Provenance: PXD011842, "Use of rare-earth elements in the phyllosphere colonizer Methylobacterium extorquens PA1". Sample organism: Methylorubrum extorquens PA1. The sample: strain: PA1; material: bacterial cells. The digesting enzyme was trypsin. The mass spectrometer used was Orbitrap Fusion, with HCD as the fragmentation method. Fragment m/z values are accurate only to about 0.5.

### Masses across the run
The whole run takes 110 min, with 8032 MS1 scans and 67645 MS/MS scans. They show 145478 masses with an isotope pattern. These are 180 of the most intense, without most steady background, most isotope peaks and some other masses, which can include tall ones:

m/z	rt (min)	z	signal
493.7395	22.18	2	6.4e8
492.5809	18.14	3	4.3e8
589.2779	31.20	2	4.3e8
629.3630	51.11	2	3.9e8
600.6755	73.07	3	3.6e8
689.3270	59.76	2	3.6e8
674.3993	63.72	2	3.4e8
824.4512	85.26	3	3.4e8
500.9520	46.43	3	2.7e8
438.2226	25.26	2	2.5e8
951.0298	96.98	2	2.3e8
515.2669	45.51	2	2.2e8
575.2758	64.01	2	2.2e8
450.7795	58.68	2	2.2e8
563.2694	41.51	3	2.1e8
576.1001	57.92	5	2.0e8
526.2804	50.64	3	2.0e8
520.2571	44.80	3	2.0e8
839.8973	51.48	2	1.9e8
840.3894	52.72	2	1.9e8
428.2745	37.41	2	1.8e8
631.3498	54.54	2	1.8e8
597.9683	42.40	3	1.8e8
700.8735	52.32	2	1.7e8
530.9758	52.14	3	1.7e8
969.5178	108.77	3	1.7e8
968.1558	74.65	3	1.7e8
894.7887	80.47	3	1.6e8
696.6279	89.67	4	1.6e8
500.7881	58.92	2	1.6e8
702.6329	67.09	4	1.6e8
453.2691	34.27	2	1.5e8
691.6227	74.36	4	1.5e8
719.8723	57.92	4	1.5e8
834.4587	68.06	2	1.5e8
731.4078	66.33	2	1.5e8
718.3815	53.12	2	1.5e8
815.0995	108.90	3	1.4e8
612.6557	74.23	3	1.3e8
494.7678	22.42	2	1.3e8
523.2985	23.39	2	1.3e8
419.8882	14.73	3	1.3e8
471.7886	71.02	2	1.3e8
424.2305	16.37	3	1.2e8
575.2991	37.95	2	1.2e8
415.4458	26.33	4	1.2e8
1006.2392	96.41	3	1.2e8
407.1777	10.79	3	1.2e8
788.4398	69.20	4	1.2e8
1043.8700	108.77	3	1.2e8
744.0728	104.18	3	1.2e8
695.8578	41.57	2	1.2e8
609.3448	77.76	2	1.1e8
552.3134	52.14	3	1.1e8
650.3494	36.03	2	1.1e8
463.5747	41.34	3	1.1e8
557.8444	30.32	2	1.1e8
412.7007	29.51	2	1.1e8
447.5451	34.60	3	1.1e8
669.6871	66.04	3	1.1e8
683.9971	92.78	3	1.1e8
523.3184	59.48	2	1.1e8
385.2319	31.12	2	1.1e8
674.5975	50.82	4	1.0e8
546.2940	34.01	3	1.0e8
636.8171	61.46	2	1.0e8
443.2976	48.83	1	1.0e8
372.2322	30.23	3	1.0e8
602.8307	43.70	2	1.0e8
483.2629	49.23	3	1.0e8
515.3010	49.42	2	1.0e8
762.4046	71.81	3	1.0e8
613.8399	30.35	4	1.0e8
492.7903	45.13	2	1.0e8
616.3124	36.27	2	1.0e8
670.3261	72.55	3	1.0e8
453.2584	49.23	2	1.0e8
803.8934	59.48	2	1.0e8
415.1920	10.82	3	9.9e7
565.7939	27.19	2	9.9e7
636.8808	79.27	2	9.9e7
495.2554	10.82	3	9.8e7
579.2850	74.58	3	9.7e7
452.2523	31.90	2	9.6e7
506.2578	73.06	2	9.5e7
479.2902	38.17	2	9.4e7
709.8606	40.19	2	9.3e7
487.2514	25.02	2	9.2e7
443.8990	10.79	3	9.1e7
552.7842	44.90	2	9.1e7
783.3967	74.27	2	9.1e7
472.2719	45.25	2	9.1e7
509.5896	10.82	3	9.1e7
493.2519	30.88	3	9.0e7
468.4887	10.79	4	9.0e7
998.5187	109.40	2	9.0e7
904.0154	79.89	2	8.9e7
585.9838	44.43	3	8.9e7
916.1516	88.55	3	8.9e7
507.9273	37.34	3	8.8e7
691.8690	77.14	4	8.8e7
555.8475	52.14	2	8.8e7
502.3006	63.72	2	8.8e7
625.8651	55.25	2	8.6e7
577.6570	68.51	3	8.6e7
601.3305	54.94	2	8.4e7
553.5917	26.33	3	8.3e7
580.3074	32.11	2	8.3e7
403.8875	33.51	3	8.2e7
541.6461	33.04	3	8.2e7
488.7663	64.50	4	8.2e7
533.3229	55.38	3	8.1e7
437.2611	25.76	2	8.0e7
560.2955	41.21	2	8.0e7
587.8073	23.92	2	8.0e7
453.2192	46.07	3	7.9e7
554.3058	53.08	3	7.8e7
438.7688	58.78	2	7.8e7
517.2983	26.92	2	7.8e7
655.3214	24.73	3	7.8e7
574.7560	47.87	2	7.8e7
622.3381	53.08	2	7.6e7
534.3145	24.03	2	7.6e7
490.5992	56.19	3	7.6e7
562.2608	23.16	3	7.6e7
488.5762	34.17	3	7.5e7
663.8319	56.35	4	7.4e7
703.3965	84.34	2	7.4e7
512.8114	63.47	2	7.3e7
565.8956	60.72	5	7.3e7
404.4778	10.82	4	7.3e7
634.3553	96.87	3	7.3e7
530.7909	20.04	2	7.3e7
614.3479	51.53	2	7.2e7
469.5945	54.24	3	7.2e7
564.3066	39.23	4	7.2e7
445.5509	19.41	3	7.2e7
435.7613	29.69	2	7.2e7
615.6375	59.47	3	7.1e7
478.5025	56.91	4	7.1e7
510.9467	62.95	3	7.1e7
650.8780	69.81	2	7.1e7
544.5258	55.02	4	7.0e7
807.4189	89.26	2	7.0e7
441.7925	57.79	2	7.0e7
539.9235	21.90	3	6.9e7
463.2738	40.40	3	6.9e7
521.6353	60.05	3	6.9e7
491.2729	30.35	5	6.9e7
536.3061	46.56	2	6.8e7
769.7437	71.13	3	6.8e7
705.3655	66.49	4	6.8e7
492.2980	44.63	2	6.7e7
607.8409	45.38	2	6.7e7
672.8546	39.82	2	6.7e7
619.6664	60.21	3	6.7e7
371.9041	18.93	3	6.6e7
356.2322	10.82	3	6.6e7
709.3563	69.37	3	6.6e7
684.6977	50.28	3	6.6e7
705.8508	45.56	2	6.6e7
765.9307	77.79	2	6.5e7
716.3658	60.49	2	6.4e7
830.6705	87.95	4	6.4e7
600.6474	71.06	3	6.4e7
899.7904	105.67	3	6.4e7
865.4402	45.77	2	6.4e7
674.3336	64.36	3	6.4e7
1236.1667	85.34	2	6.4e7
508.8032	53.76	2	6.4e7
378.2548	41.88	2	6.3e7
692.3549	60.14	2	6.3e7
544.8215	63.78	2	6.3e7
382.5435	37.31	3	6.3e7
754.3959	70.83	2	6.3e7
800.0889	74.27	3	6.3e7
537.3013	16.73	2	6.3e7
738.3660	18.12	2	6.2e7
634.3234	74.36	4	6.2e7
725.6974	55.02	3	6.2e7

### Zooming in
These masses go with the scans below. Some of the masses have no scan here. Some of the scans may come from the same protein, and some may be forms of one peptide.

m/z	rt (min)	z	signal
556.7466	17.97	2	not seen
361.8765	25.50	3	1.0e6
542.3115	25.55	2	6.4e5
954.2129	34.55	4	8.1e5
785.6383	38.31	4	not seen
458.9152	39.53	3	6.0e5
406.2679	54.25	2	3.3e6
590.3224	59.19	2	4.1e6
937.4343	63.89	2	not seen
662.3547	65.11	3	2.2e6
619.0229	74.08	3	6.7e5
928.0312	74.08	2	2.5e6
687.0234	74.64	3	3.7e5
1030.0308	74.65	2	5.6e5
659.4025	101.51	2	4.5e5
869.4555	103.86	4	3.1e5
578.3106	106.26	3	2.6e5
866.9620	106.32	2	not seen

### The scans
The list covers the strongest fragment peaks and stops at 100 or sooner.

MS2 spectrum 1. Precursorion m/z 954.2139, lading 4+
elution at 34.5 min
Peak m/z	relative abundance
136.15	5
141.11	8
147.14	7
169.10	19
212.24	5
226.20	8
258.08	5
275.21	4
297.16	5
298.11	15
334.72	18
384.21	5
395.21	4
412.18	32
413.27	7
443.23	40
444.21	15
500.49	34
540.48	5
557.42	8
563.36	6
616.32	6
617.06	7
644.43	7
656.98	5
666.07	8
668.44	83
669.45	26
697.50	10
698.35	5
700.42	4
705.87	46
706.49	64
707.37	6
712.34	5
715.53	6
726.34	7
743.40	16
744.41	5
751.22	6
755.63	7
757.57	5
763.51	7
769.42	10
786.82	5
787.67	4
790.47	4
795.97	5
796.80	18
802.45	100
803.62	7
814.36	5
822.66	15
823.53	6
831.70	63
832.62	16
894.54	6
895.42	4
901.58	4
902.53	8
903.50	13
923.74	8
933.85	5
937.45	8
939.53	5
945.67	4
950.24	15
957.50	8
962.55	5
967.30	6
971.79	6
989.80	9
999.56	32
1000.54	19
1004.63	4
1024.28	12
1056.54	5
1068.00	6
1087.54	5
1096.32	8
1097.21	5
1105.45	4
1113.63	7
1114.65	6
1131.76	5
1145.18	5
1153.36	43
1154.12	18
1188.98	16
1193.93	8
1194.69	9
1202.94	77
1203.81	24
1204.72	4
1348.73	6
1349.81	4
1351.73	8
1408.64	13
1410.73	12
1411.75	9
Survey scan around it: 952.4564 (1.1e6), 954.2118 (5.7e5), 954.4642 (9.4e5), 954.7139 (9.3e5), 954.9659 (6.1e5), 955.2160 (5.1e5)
Top candidate: SQESSREVTTGSVNKAPSSNSGNVPAENPAYPQPAQK
Estimated probability: 0.99
Not ruled out: -
Source protein: Uncharacterized protein (TK0001_4459, A0A2N9AUQ4, Methylorubrum extorquens)
Annotation:
ion	m/z
y1 +K	147.14
y2 +Q	275.21
y4 +PA	443.23
y6 +PQ	668.44
y6 2+	334.72
y8 +AY	902.53
y9 +P	999.56
y9 2+	500.49
y10 +N	1113.63
y10 2+	557.42
y13 +PAE	1410.73
y13 2+	705.87
b8	903.50
b9 +T	1004.63
b10 +T	1105.45
b13 +GSV	1348.73
b18 2+	923.74
b20 2+ +SN	1024.28
b22 2+ +SG	1096.32
b23 2+ +N	1153.36
b23 3+	769.42
b24 2+ +V	1202.94
b24 3+	802.45
b28 2+	1408.64
b16 2+ or y7	831.70
Y immonium	136.15
y4 13C	444.21
y6 13C	669.45
y9 13C	1000.54
y10 13C	1114.65
b13 13C	1349.81
y13 13C	1411.75

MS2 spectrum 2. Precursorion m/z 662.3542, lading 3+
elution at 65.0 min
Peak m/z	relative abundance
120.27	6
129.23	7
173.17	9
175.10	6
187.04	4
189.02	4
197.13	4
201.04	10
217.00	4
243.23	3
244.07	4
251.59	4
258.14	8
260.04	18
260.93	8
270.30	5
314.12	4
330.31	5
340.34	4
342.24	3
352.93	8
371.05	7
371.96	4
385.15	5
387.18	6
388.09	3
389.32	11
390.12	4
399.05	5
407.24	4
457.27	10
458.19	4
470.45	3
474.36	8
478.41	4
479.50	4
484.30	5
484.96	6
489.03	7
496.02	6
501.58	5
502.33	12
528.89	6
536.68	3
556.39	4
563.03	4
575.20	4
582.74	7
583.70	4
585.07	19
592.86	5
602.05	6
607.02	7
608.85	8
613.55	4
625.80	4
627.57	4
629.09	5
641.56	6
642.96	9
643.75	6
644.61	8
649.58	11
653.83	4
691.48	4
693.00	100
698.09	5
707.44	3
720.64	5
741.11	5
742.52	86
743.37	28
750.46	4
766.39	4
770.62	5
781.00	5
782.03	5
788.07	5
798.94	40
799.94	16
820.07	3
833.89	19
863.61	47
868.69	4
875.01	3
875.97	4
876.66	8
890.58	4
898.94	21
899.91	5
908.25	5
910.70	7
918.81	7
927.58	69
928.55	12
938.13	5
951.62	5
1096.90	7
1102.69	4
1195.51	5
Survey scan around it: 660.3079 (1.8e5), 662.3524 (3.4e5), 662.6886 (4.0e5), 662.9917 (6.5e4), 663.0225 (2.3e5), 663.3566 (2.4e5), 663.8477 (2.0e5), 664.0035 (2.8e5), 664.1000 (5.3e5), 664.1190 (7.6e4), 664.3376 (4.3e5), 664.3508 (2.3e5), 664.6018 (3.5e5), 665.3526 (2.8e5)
Top candidate: MGAEIVSEAEGGRVPLTLR
Estimated probability: 0.99
Not ruled out: -
Source protein: 3-phosphoshikimate 1-carboxyvinyltransferase (aroA, B7KZL6, Methylorubrum extorquens)
Annotation:
ion	m/z
y1 +R	175.10
y3 +TL	389.32
y11 2+	585.07
y12 2+ +E	649.58
y13 2+ +S	693.00
y16 2+ +EIV	863.61
y17 2+ +A	898.94
y18 2+ +G	927.58
b2 +MG	189.02
b3 +A	260.04
y4 or b5	502.33
y14 2+ or b15 2+	742.52
b16 2+ or y15 2+	798.94
y3 13C	390.12

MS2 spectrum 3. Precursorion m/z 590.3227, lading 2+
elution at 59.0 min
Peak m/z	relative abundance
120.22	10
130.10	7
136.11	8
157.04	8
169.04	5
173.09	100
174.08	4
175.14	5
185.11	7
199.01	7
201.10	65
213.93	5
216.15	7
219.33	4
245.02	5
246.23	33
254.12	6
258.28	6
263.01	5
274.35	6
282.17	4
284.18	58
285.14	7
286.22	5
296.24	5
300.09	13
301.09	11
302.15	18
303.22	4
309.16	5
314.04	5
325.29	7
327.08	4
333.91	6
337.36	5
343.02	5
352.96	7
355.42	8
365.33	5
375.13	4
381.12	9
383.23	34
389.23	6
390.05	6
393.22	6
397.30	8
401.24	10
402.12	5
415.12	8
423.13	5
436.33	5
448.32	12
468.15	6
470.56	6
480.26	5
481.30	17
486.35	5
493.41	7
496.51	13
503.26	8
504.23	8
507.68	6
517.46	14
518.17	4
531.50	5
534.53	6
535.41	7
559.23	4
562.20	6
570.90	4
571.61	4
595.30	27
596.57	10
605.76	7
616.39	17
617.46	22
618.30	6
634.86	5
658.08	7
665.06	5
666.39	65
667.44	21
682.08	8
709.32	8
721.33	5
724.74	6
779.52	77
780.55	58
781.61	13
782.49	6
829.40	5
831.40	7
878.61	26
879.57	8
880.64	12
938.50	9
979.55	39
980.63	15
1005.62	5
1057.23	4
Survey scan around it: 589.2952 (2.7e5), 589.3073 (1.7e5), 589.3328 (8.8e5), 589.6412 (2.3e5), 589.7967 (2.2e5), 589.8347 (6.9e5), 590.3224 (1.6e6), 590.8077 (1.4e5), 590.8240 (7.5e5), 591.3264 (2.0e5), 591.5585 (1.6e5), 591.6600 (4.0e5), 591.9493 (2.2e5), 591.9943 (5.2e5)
Top candidate: TVTVLAFSDAR
Estimated probability: 0.99
Not ruled out: -
Source protein: Uncharacterized protein (BK022_00450, A0A1S1PE65, Methylorubrum extorquens)
Annotation:
ion	m/z
y1 +R	175.14
y2 +A	246.23
y4 +SD	448.32
y5 +F	595.30
y6 +A	666.39
y7 +L	779.52
y8 +V	878.61
y9 +T	979.55
b2 +TV	201.10
b3 +T	302.15
b4 +V	401.24
b10	1005.62
y9-H2O 2+	481.30
b3-H2O	284.18
b4-H2O	383.23
a2	173.09
a5	486.35
F immonium	120.22
y6 13C	667.44
y8 13C	879.57
y9 13C	980.63

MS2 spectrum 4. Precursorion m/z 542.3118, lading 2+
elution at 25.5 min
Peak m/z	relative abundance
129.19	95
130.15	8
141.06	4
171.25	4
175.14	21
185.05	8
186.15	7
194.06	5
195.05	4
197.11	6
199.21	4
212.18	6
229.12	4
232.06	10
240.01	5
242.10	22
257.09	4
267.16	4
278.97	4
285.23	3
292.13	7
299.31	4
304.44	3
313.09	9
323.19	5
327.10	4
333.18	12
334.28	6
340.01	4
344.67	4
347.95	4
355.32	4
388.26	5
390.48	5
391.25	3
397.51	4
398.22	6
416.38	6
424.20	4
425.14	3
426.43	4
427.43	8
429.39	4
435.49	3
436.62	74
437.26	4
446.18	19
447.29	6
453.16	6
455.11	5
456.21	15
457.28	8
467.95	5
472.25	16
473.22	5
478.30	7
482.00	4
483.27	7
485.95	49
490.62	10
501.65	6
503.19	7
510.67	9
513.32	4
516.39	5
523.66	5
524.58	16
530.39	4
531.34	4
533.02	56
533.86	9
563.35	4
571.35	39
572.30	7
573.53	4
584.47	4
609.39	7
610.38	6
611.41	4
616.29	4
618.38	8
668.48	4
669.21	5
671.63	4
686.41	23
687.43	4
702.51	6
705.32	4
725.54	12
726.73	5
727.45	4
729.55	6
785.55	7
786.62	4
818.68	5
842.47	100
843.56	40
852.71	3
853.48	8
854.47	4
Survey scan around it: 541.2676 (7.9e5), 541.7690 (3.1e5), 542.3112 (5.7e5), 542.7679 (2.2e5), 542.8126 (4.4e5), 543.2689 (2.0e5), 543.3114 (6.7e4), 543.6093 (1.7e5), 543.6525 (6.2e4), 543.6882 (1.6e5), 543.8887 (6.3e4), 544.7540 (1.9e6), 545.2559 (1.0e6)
Top candidate: LKGVDVPAER
Estimated probability: 0.99
Not ruled out: -
Source protein: 3-phosphoshikimate 1-carboxyvinyltransferase (aroA, B7KZL6, Methylorubrum extorquens)
Annotation:
ion	m/z
y1 +R	175.14
y4 +PAE	472.25
y5 +V	571.35
y6 +D	686.41
y8 +GV	842.47
y9 2+ +K	485.95
b2 +LK	242.10
b3 +G	299.31
b4 +V	398.22
b5 +D	513.32
p-H2O 2+	533.02
y4 13C	473.22
y5 13C	572.30
y6 13C	687.43
y8 13C	843.56

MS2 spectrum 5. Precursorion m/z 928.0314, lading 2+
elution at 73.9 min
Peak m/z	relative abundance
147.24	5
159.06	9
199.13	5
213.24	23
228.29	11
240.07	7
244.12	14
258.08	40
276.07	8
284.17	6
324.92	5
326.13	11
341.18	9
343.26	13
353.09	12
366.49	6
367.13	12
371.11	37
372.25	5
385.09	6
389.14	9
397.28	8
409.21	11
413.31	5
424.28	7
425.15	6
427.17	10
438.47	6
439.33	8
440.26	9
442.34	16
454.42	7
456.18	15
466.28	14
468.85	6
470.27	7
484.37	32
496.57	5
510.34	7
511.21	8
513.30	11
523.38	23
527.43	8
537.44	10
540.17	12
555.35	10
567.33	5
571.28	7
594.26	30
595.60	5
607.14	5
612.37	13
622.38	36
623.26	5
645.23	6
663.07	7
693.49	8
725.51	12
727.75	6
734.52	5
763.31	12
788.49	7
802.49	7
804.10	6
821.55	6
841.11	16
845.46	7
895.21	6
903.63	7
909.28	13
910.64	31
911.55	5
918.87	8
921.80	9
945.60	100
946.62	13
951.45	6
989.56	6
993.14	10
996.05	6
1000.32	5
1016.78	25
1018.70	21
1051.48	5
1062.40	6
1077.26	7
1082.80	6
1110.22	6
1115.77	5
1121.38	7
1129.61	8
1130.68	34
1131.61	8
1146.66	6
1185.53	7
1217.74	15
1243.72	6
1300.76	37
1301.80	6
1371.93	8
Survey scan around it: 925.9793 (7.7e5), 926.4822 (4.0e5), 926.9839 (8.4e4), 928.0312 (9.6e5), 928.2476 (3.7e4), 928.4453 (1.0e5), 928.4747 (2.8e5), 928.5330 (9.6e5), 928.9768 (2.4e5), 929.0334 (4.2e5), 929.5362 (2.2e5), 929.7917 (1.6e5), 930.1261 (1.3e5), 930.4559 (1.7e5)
Top candidate: SAVLLAGLNAPGTTTVIEK
Estimated probability: 0.99
Not ruled out: -
Source protein: 3-phosphoshikimate 1-carboxyvinyltransferase (aroA, B7KZL6, Methylorubrum extorquens)
Annotation:
ion	m/z
y1 +K	147.24
y2 +E	276.07
y3 +I	389.14
y9	945.60
y11 +NA	1130.68
y12 +L	1243.72
y12 2+	622.38
y13 +G	1300.76
y14 +A	1371.93
b2 +SA	159.06
b3 +V	258.08
b4 +L	371.11
b5 +L	484.37
b6 +A	555.35
b7 +G	612.37
b8 +L	725.51
b10 +NA	910.64
y4-H2O	470.27
b5-H2O	466.28
b6-H2O	537.44
b9-H2O	821.55
b11-H2O	989.56
a4	343.26
a6	527.43
b10 13C	911.55
y9 13C	946.62
y11 13C	1131.61
y13 13C	1301.80

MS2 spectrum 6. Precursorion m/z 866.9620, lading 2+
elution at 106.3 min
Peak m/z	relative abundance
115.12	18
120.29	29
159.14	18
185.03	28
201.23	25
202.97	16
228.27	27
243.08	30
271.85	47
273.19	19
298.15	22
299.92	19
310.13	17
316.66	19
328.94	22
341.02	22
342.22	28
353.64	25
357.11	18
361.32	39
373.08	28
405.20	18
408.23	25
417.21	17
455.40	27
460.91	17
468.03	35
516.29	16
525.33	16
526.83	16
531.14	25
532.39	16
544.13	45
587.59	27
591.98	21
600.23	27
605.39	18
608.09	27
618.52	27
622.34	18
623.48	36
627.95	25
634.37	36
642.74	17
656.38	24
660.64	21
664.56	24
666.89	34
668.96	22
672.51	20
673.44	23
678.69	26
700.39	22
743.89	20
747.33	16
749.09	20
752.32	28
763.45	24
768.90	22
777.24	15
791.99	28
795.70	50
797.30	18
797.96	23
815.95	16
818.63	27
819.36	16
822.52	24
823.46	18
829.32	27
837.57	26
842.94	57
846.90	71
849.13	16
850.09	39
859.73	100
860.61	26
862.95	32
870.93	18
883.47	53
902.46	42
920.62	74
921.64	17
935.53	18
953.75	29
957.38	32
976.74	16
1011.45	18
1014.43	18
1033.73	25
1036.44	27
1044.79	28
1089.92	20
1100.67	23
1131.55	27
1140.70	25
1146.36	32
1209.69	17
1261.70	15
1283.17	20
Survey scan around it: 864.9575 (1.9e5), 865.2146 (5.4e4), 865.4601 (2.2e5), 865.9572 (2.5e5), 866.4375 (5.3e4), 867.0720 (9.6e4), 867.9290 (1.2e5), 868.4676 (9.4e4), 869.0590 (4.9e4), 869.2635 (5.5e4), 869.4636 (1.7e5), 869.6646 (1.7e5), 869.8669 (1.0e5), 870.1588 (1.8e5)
Top candidate: TGLITTLIEMGADIER
Estimated probability: 0.90
Not ruled out: -
Source protein: 3-phosphoshikimate 1-carboxyvinyltransferase (aroA, B7KZL6, Methylorubrum extorquens)
Annotation:
ion	m/z
y3 +IER	417.21
y10	1146.36
b3 +TGL	271.85
b7	700.39
b5-H2O	468.03
a4	357.11

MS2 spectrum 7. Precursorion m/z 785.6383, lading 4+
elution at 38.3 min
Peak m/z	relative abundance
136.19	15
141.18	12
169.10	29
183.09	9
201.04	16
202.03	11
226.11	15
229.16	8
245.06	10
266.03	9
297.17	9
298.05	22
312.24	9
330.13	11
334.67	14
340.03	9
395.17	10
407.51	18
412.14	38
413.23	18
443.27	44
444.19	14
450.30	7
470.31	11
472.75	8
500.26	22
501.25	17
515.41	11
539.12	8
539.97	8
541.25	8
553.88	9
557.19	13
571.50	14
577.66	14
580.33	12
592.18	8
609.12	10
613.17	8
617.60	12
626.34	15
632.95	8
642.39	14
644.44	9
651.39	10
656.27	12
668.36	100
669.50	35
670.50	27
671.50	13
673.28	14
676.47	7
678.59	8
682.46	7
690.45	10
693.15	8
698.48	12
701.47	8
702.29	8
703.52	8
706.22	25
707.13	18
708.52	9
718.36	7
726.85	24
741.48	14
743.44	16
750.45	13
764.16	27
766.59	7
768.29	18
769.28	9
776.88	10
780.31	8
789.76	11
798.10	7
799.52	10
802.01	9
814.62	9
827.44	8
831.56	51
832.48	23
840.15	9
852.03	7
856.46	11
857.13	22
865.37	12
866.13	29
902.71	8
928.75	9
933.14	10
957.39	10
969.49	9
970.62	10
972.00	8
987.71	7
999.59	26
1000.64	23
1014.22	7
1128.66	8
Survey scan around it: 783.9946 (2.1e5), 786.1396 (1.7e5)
Against scan 1, this peptide measures about 674.30 Da lighter. Shared peaks include scan 1's y4, y6, y8 and y9. Moved by the same mass, divided by the ion's charge: that scan's b8 to 229.16 (b2 here), b9 to 330.13 (b3 here), b24 2+ to 865.37 (b18 2+ here).
Top candidate: EVTTGSVNKAPSSNSGNVPAENPAYPQPAQK
Estimated probability: 0.90
Not ruled out: -
Source protein: Uncharacterized protein (TK0001_4459, A0A2N9AUQ4, Methylorubrum extorquens)
Annotation:
ion	m/z
y4	443.27
y5 +Q	571.50
y6 +P	668.36
y7 +Y	831.56
y8 +A	902.71
y9 +P	999.59
b2 +EV	229.16
b3 +T	330.13
b10	987.71
b18 2+	865.37
b21 2+ +PAE	1014.22
y6-NH3	651.39
b3-H2O	312.24
b5-H2O	470.31
b7-H2O	656.27
b10-H2O	969.49
Y immonium	136.19
y4 13C	444.19
y6 13C	669.50
y7 13C	832.48

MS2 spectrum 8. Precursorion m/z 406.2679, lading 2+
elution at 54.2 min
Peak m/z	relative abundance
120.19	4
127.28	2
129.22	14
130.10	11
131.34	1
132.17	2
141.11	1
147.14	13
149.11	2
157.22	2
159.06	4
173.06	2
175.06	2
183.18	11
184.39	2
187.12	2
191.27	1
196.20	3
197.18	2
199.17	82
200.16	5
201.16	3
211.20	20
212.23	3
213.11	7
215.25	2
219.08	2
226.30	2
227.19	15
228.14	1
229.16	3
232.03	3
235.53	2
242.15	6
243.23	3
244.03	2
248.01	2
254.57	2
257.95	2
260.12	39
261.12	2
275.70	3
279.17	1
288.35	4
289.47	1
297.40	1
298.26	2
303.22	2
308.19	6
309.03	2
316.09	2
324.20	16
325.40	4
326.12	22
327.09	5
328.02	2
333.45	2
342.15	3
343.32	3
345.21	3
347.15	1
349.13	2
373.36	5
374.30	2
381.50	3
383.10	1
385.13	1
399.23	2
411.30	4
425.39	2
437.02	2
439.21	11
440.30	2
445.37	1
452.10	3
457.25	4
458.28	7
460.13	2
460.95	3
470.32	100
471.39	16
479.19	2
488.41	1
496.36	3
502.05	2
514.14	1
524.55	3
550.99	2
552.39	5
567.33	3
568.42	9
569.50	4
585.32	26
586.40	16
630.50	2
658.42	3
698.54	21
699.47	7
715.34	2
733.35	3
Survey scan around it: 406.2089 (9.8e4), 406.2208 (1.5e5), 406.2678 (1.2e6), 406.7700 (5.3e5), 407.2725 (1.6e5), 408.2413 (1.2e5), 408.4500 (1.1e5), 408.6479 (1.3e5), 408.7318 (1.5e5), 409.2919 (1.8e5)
Top candidate: ILDPILK
Estimated probability: 0.99
Not ruled out: -
Source protein: 3-phosphoshikimate 1-carboxyvinyltransferase (aroA, B7KZL6, Methylorubrum extorquens)
Annotation:
ion	m/z
y1 +K	147.14
y2 +L	260.12
y3 +I	373.36
y4 +P	470.32
y5 +D	585.32
y6 +L	698.54
b2 +IL	227.19
b3 +D	342.15
b4 +P	439.21
b5 +I	552.39
y2-H2O	242.15
y5-H2O	567.33
y5-NH3	568.42
b3-H2O	324.20
a2	199.17
a4	411.30
y3 13C	374.30
b4 13C	440.30
y4 13C	471.39
y5-NH3 13C	569.50
y6 13C	699.47

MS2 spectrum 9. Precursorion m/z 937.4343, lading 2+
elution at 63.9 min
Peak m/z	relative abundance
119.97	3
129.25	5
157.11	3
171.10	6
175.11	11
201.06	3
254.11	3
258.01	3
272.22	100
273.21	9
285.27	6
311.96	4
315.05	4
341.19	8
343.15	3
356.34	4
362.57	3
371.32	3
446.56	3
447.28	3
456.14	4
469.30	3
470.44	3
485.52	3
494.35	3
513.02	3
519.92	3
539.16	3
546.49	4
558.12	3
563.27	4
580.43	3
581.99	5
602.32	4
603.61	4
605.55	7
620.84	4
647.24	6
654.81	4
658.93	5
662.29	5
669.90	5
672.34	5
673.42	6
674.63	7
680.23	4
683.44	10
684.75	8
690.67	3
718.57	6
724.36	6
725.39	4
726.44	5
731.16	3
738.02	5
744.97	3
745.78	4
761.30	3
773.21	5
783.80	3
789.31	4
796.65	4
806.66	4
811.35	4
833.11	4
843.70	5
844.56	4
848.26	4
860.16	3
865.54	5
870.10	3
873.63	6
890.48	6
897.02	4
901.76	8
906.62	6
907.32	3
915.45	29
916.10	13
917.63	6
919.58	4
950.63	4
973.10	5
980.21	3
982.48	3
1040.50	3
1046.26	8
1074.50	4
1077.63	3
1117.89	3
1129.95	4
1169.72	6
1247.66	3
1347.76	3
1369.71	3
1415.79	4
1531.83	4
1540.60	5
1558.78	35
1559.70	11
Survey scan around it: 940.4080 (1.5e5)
Top candidate: no confident match

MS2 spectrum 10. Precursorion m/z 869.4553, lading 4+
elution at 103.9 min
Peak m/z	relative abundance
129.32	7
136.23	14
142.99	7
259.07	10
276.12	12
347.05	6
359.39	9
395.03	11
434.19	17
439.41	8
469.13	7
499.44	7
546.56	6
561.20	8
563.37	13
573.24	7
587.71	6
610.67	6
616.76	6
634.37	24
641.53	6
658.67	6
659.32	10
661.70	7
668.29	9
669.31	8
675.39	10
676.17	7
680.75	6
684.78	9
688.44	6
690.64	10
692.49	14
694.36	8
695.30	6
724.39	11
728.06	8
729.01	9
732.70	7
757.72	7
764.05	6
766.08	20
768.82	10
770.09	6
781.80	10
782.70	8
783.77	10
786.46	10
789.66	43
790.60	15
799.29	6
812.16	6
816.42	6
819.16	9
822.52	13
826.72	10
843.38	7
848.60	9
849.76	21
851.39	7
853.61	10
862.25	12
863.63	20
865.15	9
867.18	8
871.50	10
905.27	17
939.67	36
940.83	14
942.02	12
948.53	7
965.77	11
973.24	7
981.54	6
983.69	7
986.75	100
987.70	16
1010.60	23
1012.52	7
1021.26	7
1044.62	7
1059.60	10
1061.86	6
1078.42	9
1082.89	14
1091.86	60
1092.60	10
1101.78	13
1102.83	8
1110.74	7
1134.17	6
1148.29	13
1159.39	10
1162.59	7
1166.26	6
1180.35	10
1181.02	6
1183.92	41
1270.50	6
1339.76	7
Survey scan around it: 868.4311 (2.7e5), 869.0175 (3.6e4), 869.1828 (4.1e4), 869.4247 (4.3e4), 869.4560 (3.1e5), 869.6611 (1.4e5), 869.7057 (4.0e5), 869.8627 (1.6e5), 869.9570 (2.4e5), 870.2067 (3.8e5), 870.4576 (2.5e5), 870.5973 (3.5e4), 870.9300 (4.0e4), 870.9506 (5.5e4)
Top candidate: LKGVDVPAERAPSMIDEYPILAVAASFAEGTTR
Estimated probability: 0.99
Not ruled out: -
Source protein: 3-phosphoshikimate 1-carboxyvinyltransferase (aroA, B7KZL6, Methylorubrum extorquens)
Annotation:
ion	m/z
y2 +TR	276.12
y4 +GT	434.19
y5 +E	563.37
y6 +A	634.37
y9 +ASF	939.67
y10 +A	1010.60
y19 2+	1012.52
y20 2+ +M	1078.42
b17 2+	905.27
b18 2+ +Y	986.75
b19 3+ +P	690.64
b20 2+ +I	1091.86
b21 2+ +L	1148.29
b21 3+	766.08
b22 2+ +A	1183.92
b22 3+	789.66
y8-NH3	851.39
y11-NH3	1092.60
y12-H2O	1162.59
b7-NH3	692.49
p-H2O 4+	865.15
Y immonium	136.23
y9 13C	940.83

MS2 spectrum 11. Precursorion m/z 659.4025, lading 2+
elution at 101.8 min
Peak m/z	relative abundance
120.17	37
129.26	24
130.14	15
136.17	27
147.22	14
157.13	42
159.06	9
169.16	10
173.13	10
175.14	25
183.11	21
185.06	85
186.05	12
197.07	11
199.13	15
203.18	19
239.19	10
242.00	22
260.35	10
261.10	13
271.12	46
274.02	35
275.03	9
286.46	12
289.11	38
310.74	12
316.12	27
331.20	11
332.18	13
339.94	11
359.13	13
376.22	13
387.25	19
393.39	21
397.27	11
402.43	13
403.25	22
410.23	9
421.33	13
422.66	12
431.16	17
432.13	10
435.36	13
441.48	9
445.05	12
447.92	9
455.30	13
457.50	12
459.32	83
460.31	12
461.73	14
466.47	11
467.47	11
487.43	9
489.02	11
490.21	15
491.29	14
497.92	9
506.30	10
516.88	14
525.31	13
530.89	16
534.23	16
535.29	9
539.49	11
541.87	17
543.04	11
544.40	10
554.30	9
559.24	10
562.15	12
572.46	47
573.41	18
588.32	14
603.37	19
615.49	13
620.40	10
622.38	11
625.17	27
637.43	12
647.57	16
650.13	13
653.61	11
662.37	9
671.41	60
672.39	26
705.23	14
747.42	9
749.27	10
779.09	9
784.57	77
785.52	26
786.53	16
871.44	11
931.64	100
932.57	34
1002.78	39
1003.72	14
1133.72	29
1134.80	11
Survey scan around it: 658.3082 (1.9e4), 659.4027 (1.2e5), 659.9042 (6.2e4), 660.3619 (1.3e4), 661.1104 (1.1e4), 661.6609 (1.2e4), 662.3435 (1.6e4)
Top candidate: IAMAFLVLGLAAK
Estimated probability: 0.99
Not ruled out: -
Source protein: 3-phosphoshikimate 1-carboxyvinyltransferase (aroA, B7KZL6, Methylorubrum extorquens)
Annotation:
ion	m/z
y1 +K	147.22
y3 +AA	289.11
y4 +L	402.43
y5 +G	459.32
y6 +L	572.46
y7 +V	671.41
y8 +L	784.57
y9 +F	931.64
y9 2+	466.47
y10 +A	1002.78
y11 +M	1133.72
b2 +IA	185.06
b3 +M	316.12
b4 +A	387.25
b5 +F	534.23
y3-H2O	271.12
a2	157.13
a5	506.30
F immonium	120.17
y5 13C	460.31
y6 13C	573.41
y7 13C	672.39
y8 13C	785.52
y9 13C	932.57
y10 13C	1003.72
y11 13C	1134.80

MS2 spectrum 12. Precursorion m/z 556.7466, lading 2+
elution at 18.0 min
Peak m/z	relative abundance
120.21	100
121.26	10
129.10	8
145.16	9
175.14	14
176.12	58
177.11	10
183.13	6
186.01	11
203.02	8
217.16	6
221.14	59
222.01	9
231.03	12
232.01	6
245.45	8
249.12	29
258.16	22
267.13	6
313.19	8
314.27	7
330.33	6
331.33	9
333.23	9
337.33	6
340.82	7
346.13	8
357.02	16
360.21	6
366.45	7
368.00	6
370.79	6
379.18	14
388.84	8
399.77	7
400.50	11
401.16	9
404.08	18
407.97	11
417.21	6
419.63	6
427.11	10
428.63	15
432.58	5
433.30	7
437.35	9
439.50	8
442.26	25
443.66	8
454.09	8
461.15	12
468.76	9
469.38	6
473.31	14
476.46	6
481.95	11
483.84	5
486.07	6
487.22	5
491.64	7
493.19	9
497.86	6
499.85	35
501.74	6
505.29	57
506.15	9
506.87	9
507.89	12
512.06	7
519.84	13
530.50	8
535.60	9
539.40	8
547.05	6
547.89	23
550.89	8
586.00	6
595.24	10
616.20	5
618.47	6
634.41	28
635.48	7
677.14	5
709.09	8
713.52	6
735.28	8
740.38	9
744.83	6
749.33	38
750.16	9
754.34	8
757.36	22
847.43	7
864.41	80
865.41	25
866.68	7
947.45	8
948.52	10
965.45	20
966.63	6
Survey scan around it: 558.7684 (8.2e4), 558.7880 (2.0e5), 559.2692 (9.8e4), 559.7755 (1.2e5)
Top candidate: FTDDETASAR
Estimated probability: 0.99
Not ruled out: -
Source protein: Cupin domain-containing protein (KEC54_03170, A0AAX3WGC6, Methylorubrum extorquens)
Annotation:
ion	m/z
y1 +R	175.14
y3 +SA	333.23
y5 +TA	505.29
y6 +E	634.41
y7 +D	749.33
y8 +D	864.41
y9 +T	965.45
b2 +FT	249.12
y8-NH3	847.43
y9-H2O	947.45
b3-H2O	346.13
b4-H2O	461.15
a2	221.14
p-H2O 2+	547.89
y5 13C	506.15
y6 13C	635.48
y7 13C	750.16
y8 13C	865.41
y9 13C	966.63

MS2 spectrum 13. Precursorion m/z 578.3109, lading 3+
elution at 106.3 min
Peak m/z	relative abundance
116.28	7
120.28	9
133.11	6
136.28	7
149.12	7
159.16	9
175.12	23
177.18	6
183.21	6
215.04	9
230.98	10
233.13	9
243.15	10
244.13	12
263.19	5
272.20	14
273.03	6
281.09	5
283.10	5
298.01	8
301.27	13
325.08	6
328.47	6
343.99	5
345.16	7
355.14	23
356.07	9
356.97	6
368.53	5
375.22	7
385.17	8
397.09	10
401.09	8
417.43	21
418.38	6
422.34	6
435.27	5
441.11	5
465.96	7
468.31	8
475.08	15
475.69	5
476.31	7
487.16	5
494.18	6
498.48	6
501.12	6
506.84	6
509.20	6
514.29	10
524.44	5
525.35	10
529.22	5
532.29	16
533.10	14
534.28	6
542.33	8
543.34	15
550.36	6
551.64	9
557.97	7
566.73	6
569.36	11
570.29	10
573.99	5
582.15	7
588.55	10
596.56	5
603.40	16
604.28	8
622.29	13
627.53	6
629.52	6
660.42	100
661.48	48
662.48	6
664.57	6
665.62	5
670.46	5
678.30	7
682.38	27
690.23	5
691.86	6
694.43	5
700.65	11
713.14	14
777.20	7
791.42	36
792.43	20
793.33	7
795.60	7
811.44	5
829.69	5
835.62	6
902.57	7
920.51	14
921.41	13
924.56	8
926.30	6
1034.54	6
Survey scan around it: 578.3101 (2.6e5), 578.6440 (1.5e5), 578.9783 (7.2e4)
The same neutral mass as scan 6, at another charge and at about the same time. Shared peaks include scan 6's b3, b7 and y3.
Top candidate: TGLITTLIEMGADIER
Estimated probability: 0.99
Not ruled out: -
Source protein: 3-phosphoshikimate 1-carboxyvinyltransferase (aroA, B7KZL6, Methylorubrum extorquens)
Annotation:
ion	m/z
y1 +R	175.12
y3 +IE	417.43
y4 +D	532.29
y5 +A	603.40
y6 +G	660.42
y7 +M	791.42
y8 +E	920.51
y10 2+ +LI	573.99
b2 +TG	159.16
b3 +L	272.20
b4 +I	385.17
b7 +TTL	700.65
y4-H2O	514.29
b5-H2O	468.31
b6-H2O	569.36
b8-H2O	795.60
y3 13C	418.38
y5 13C	604.28
y6 13C	661.48
y7 13C	792.43

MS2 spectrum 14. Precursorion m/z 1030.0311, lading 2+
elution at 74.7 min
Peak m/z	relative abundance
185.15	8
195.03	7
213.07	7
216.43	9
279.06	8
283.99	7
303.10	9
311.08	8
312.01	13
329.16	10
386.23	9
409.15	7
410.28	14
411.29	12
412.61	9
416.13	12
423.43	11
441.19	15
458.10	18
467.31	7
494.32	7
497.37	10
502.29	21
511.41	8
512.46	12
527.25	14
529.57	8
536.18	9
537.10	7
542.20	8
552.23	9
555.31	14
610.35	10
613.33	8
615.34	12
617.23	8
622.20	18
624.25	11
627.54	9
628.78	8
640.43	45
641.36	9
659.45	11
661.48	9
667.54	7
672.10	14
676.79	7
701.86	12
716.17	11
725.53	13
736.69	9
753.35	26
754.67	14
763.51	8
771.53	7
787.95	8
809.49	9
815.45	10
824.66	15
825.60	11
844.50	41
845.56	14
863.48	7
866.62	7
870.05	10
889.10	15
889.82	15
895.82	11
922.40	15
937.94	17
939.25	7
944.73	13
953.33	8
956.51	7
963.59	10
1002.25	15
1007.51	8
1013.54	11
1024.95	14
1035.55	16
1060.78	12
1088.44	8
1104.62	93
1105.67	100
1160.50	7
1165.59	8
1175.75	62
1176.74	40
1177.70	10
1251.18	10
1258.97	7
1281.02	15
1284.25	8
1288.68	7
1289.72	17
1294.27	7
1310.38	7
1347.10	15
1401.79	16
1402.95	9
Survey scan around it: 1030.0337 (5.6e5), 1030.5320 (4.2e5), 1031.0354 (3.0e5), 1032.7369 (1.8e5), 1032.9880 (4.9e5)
Top candidate: LSQETVLLAPYPGGMPTER
Estimated probability: 0.99
Not ruled out: -
Source protein: Uncharacterized protein (BK022_00450, A0A1S1PE65, Methylorubrum extorquens)
Annotation:
ion	m/z
y4	502.29
y8	844.50
y9 +Y	1007.51
y10 +P	1104.62
y11 +A	1175.75
y12 +L	1288.68
y13 +L	1401.79
b3 +LSQ	329.16
b7	771.53
y5-H2O	615.34
b4-NH3	441.19
b6-H2O	640.43
b8-H2O	866.62
b10-NH3	1035.55
y8 13C	845.56
y11 13C	1176.74
y13 13C	1402.95

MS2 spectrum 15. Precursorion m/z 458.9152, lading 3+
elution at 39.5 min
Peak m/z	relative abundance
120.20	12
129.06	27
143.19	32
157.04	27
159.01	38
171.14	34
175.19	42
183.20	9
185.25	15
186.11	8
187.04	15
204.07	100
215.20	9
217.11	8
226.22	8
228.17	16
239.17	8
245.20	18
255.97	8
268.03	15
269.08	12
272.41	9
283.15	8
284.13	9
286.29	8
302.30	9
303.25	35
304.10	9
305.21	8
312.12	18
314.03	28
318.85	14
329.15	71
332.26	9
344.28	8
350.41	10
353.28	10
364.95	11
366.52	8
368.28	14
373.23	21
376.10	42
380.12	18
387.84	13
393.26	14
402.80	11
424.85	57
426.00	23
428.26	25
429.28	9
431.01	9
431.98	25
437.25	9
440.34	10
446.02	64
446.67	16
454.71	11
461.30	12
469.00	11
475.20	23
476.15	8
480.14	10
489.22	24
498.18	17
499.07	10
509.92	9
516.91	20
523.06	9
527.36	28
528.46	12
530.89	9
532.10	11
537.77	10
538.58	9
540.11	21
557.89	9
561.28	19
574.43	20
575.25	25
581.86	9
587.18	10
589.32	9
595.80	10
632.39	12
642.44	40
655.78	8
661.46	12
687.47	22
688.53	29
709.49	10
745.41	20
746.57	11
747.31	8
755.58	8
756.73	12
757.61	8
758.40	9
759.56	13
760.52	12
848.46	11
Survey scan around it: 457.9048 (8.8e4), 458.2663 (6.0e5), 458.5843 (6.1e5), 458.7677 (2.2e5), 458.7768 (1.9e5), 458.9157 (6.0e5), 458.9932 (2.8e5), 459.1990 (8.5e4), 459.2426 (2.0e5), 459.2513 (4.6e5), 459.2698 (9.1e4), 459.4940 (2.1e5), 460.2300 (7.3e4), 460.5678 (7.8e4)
Top candidate: HTHIMLDVVPGR
Estimated probability: 0.99
Not ruled out: -
Source protein: Acetaldehyde dehydrogenase (BK022_09705, A0A1S1P837, Methylorubrum extorquens)
Annotation:
ion	m/z
y1 +R	175.19
y3 +PG	329.15
y4 +V	428.26
y5 +V	527.36
y6 +D	642.44
b2 +HT	239.17
b2 2+	120.20
b3 +H	376.10
b4 +I	489.22
b7 +MLD	848.46
b7 2+	424.85
y3-NH3	312.12
y4 13C	429.28
y5 13C	528.46

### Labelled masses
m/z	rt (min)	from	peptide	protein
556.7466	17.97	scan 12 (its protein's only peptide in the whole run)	FTDDETASAR	Cupin domain-containing protein (A0AAX3WGC6) (rests on one peptide)
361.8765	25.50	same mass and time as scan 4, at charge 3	LKGVDVPAER	aroA
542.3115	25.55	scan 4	LKGVDVPAER	aroA
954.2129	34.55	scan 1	SQESSREVTTGSVNKAPSSNSGNVPAENPAYPQPAQK	Uncharacterized protein (A0A2N9AUQ4)
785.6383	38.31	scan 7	EVTTGSVNKAPSSNSGNVPAENPAYPQPAQK	Uncharacterized protein (A0A2N9AUQ4)
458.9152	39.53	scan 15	HTHIMLDVVPGR	Acetaldehyde dehydrogenase (A0A1S1P837)
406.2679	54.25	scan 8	ILDPILK	aroA
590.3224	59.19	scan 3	TVTVLAFSDAR	Uncharacterized protein (A0A1S1PE65)
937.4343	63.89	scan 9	not assigned	-
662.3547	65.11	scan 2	MGAEIVSEAEGGRVPLTLR	aroA
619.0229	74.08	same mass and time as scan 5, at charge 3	SAVLLAGLNAPGTTTVIEK	aroA
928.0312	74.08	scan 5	SAVLLAGLNAPGTTTVIEK	aroA
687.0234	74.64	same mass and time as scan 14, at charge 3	LSQETVLLAPYPGGMPTER	Uncharacterized protein (A0A1S1PE65)
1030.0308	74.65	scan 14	LSQETVLLAPYPGGMPTER	Uncharacterized protein (A0A1S1PE65)
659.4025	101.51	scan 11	IAMAFLVLGLAAK	aroA
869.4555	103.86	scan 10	LKGVDVPAERAPSMIDEYPILAVAASFAEGTTR	aroA
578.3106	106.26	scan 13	TGLITTLIEMGADIER	aroA
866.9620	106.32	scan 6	TGLITTLIEMGADIER	aroA

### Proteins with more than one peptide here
- Scans 1 and 7: 2 peptides of Uncharacterized protein (TK0001_4459, A0A2N9AUQ4, Methylorubrum extorquens). These scans cover residues 53-89 of its 92 residues.
- Scans 2, 4, 5, 6, 8, 10, 11 and 13: 7 peptides of 3-phosphoshikimate 1-carboxyvinyltransferase (aroA, B7KZL6, Methylorubrum extorquens). These scans cover residues 134-159, 180-198, 279-294, 315-347 and 406-418 of its 453 residues.
- Scans 3 and 14: 2 peptides of Uncharacterized protein (BK022_00450, A0A1S1PE65, Methylorubrum extorquens). These scans cover residues 52-81 of its 103 residues.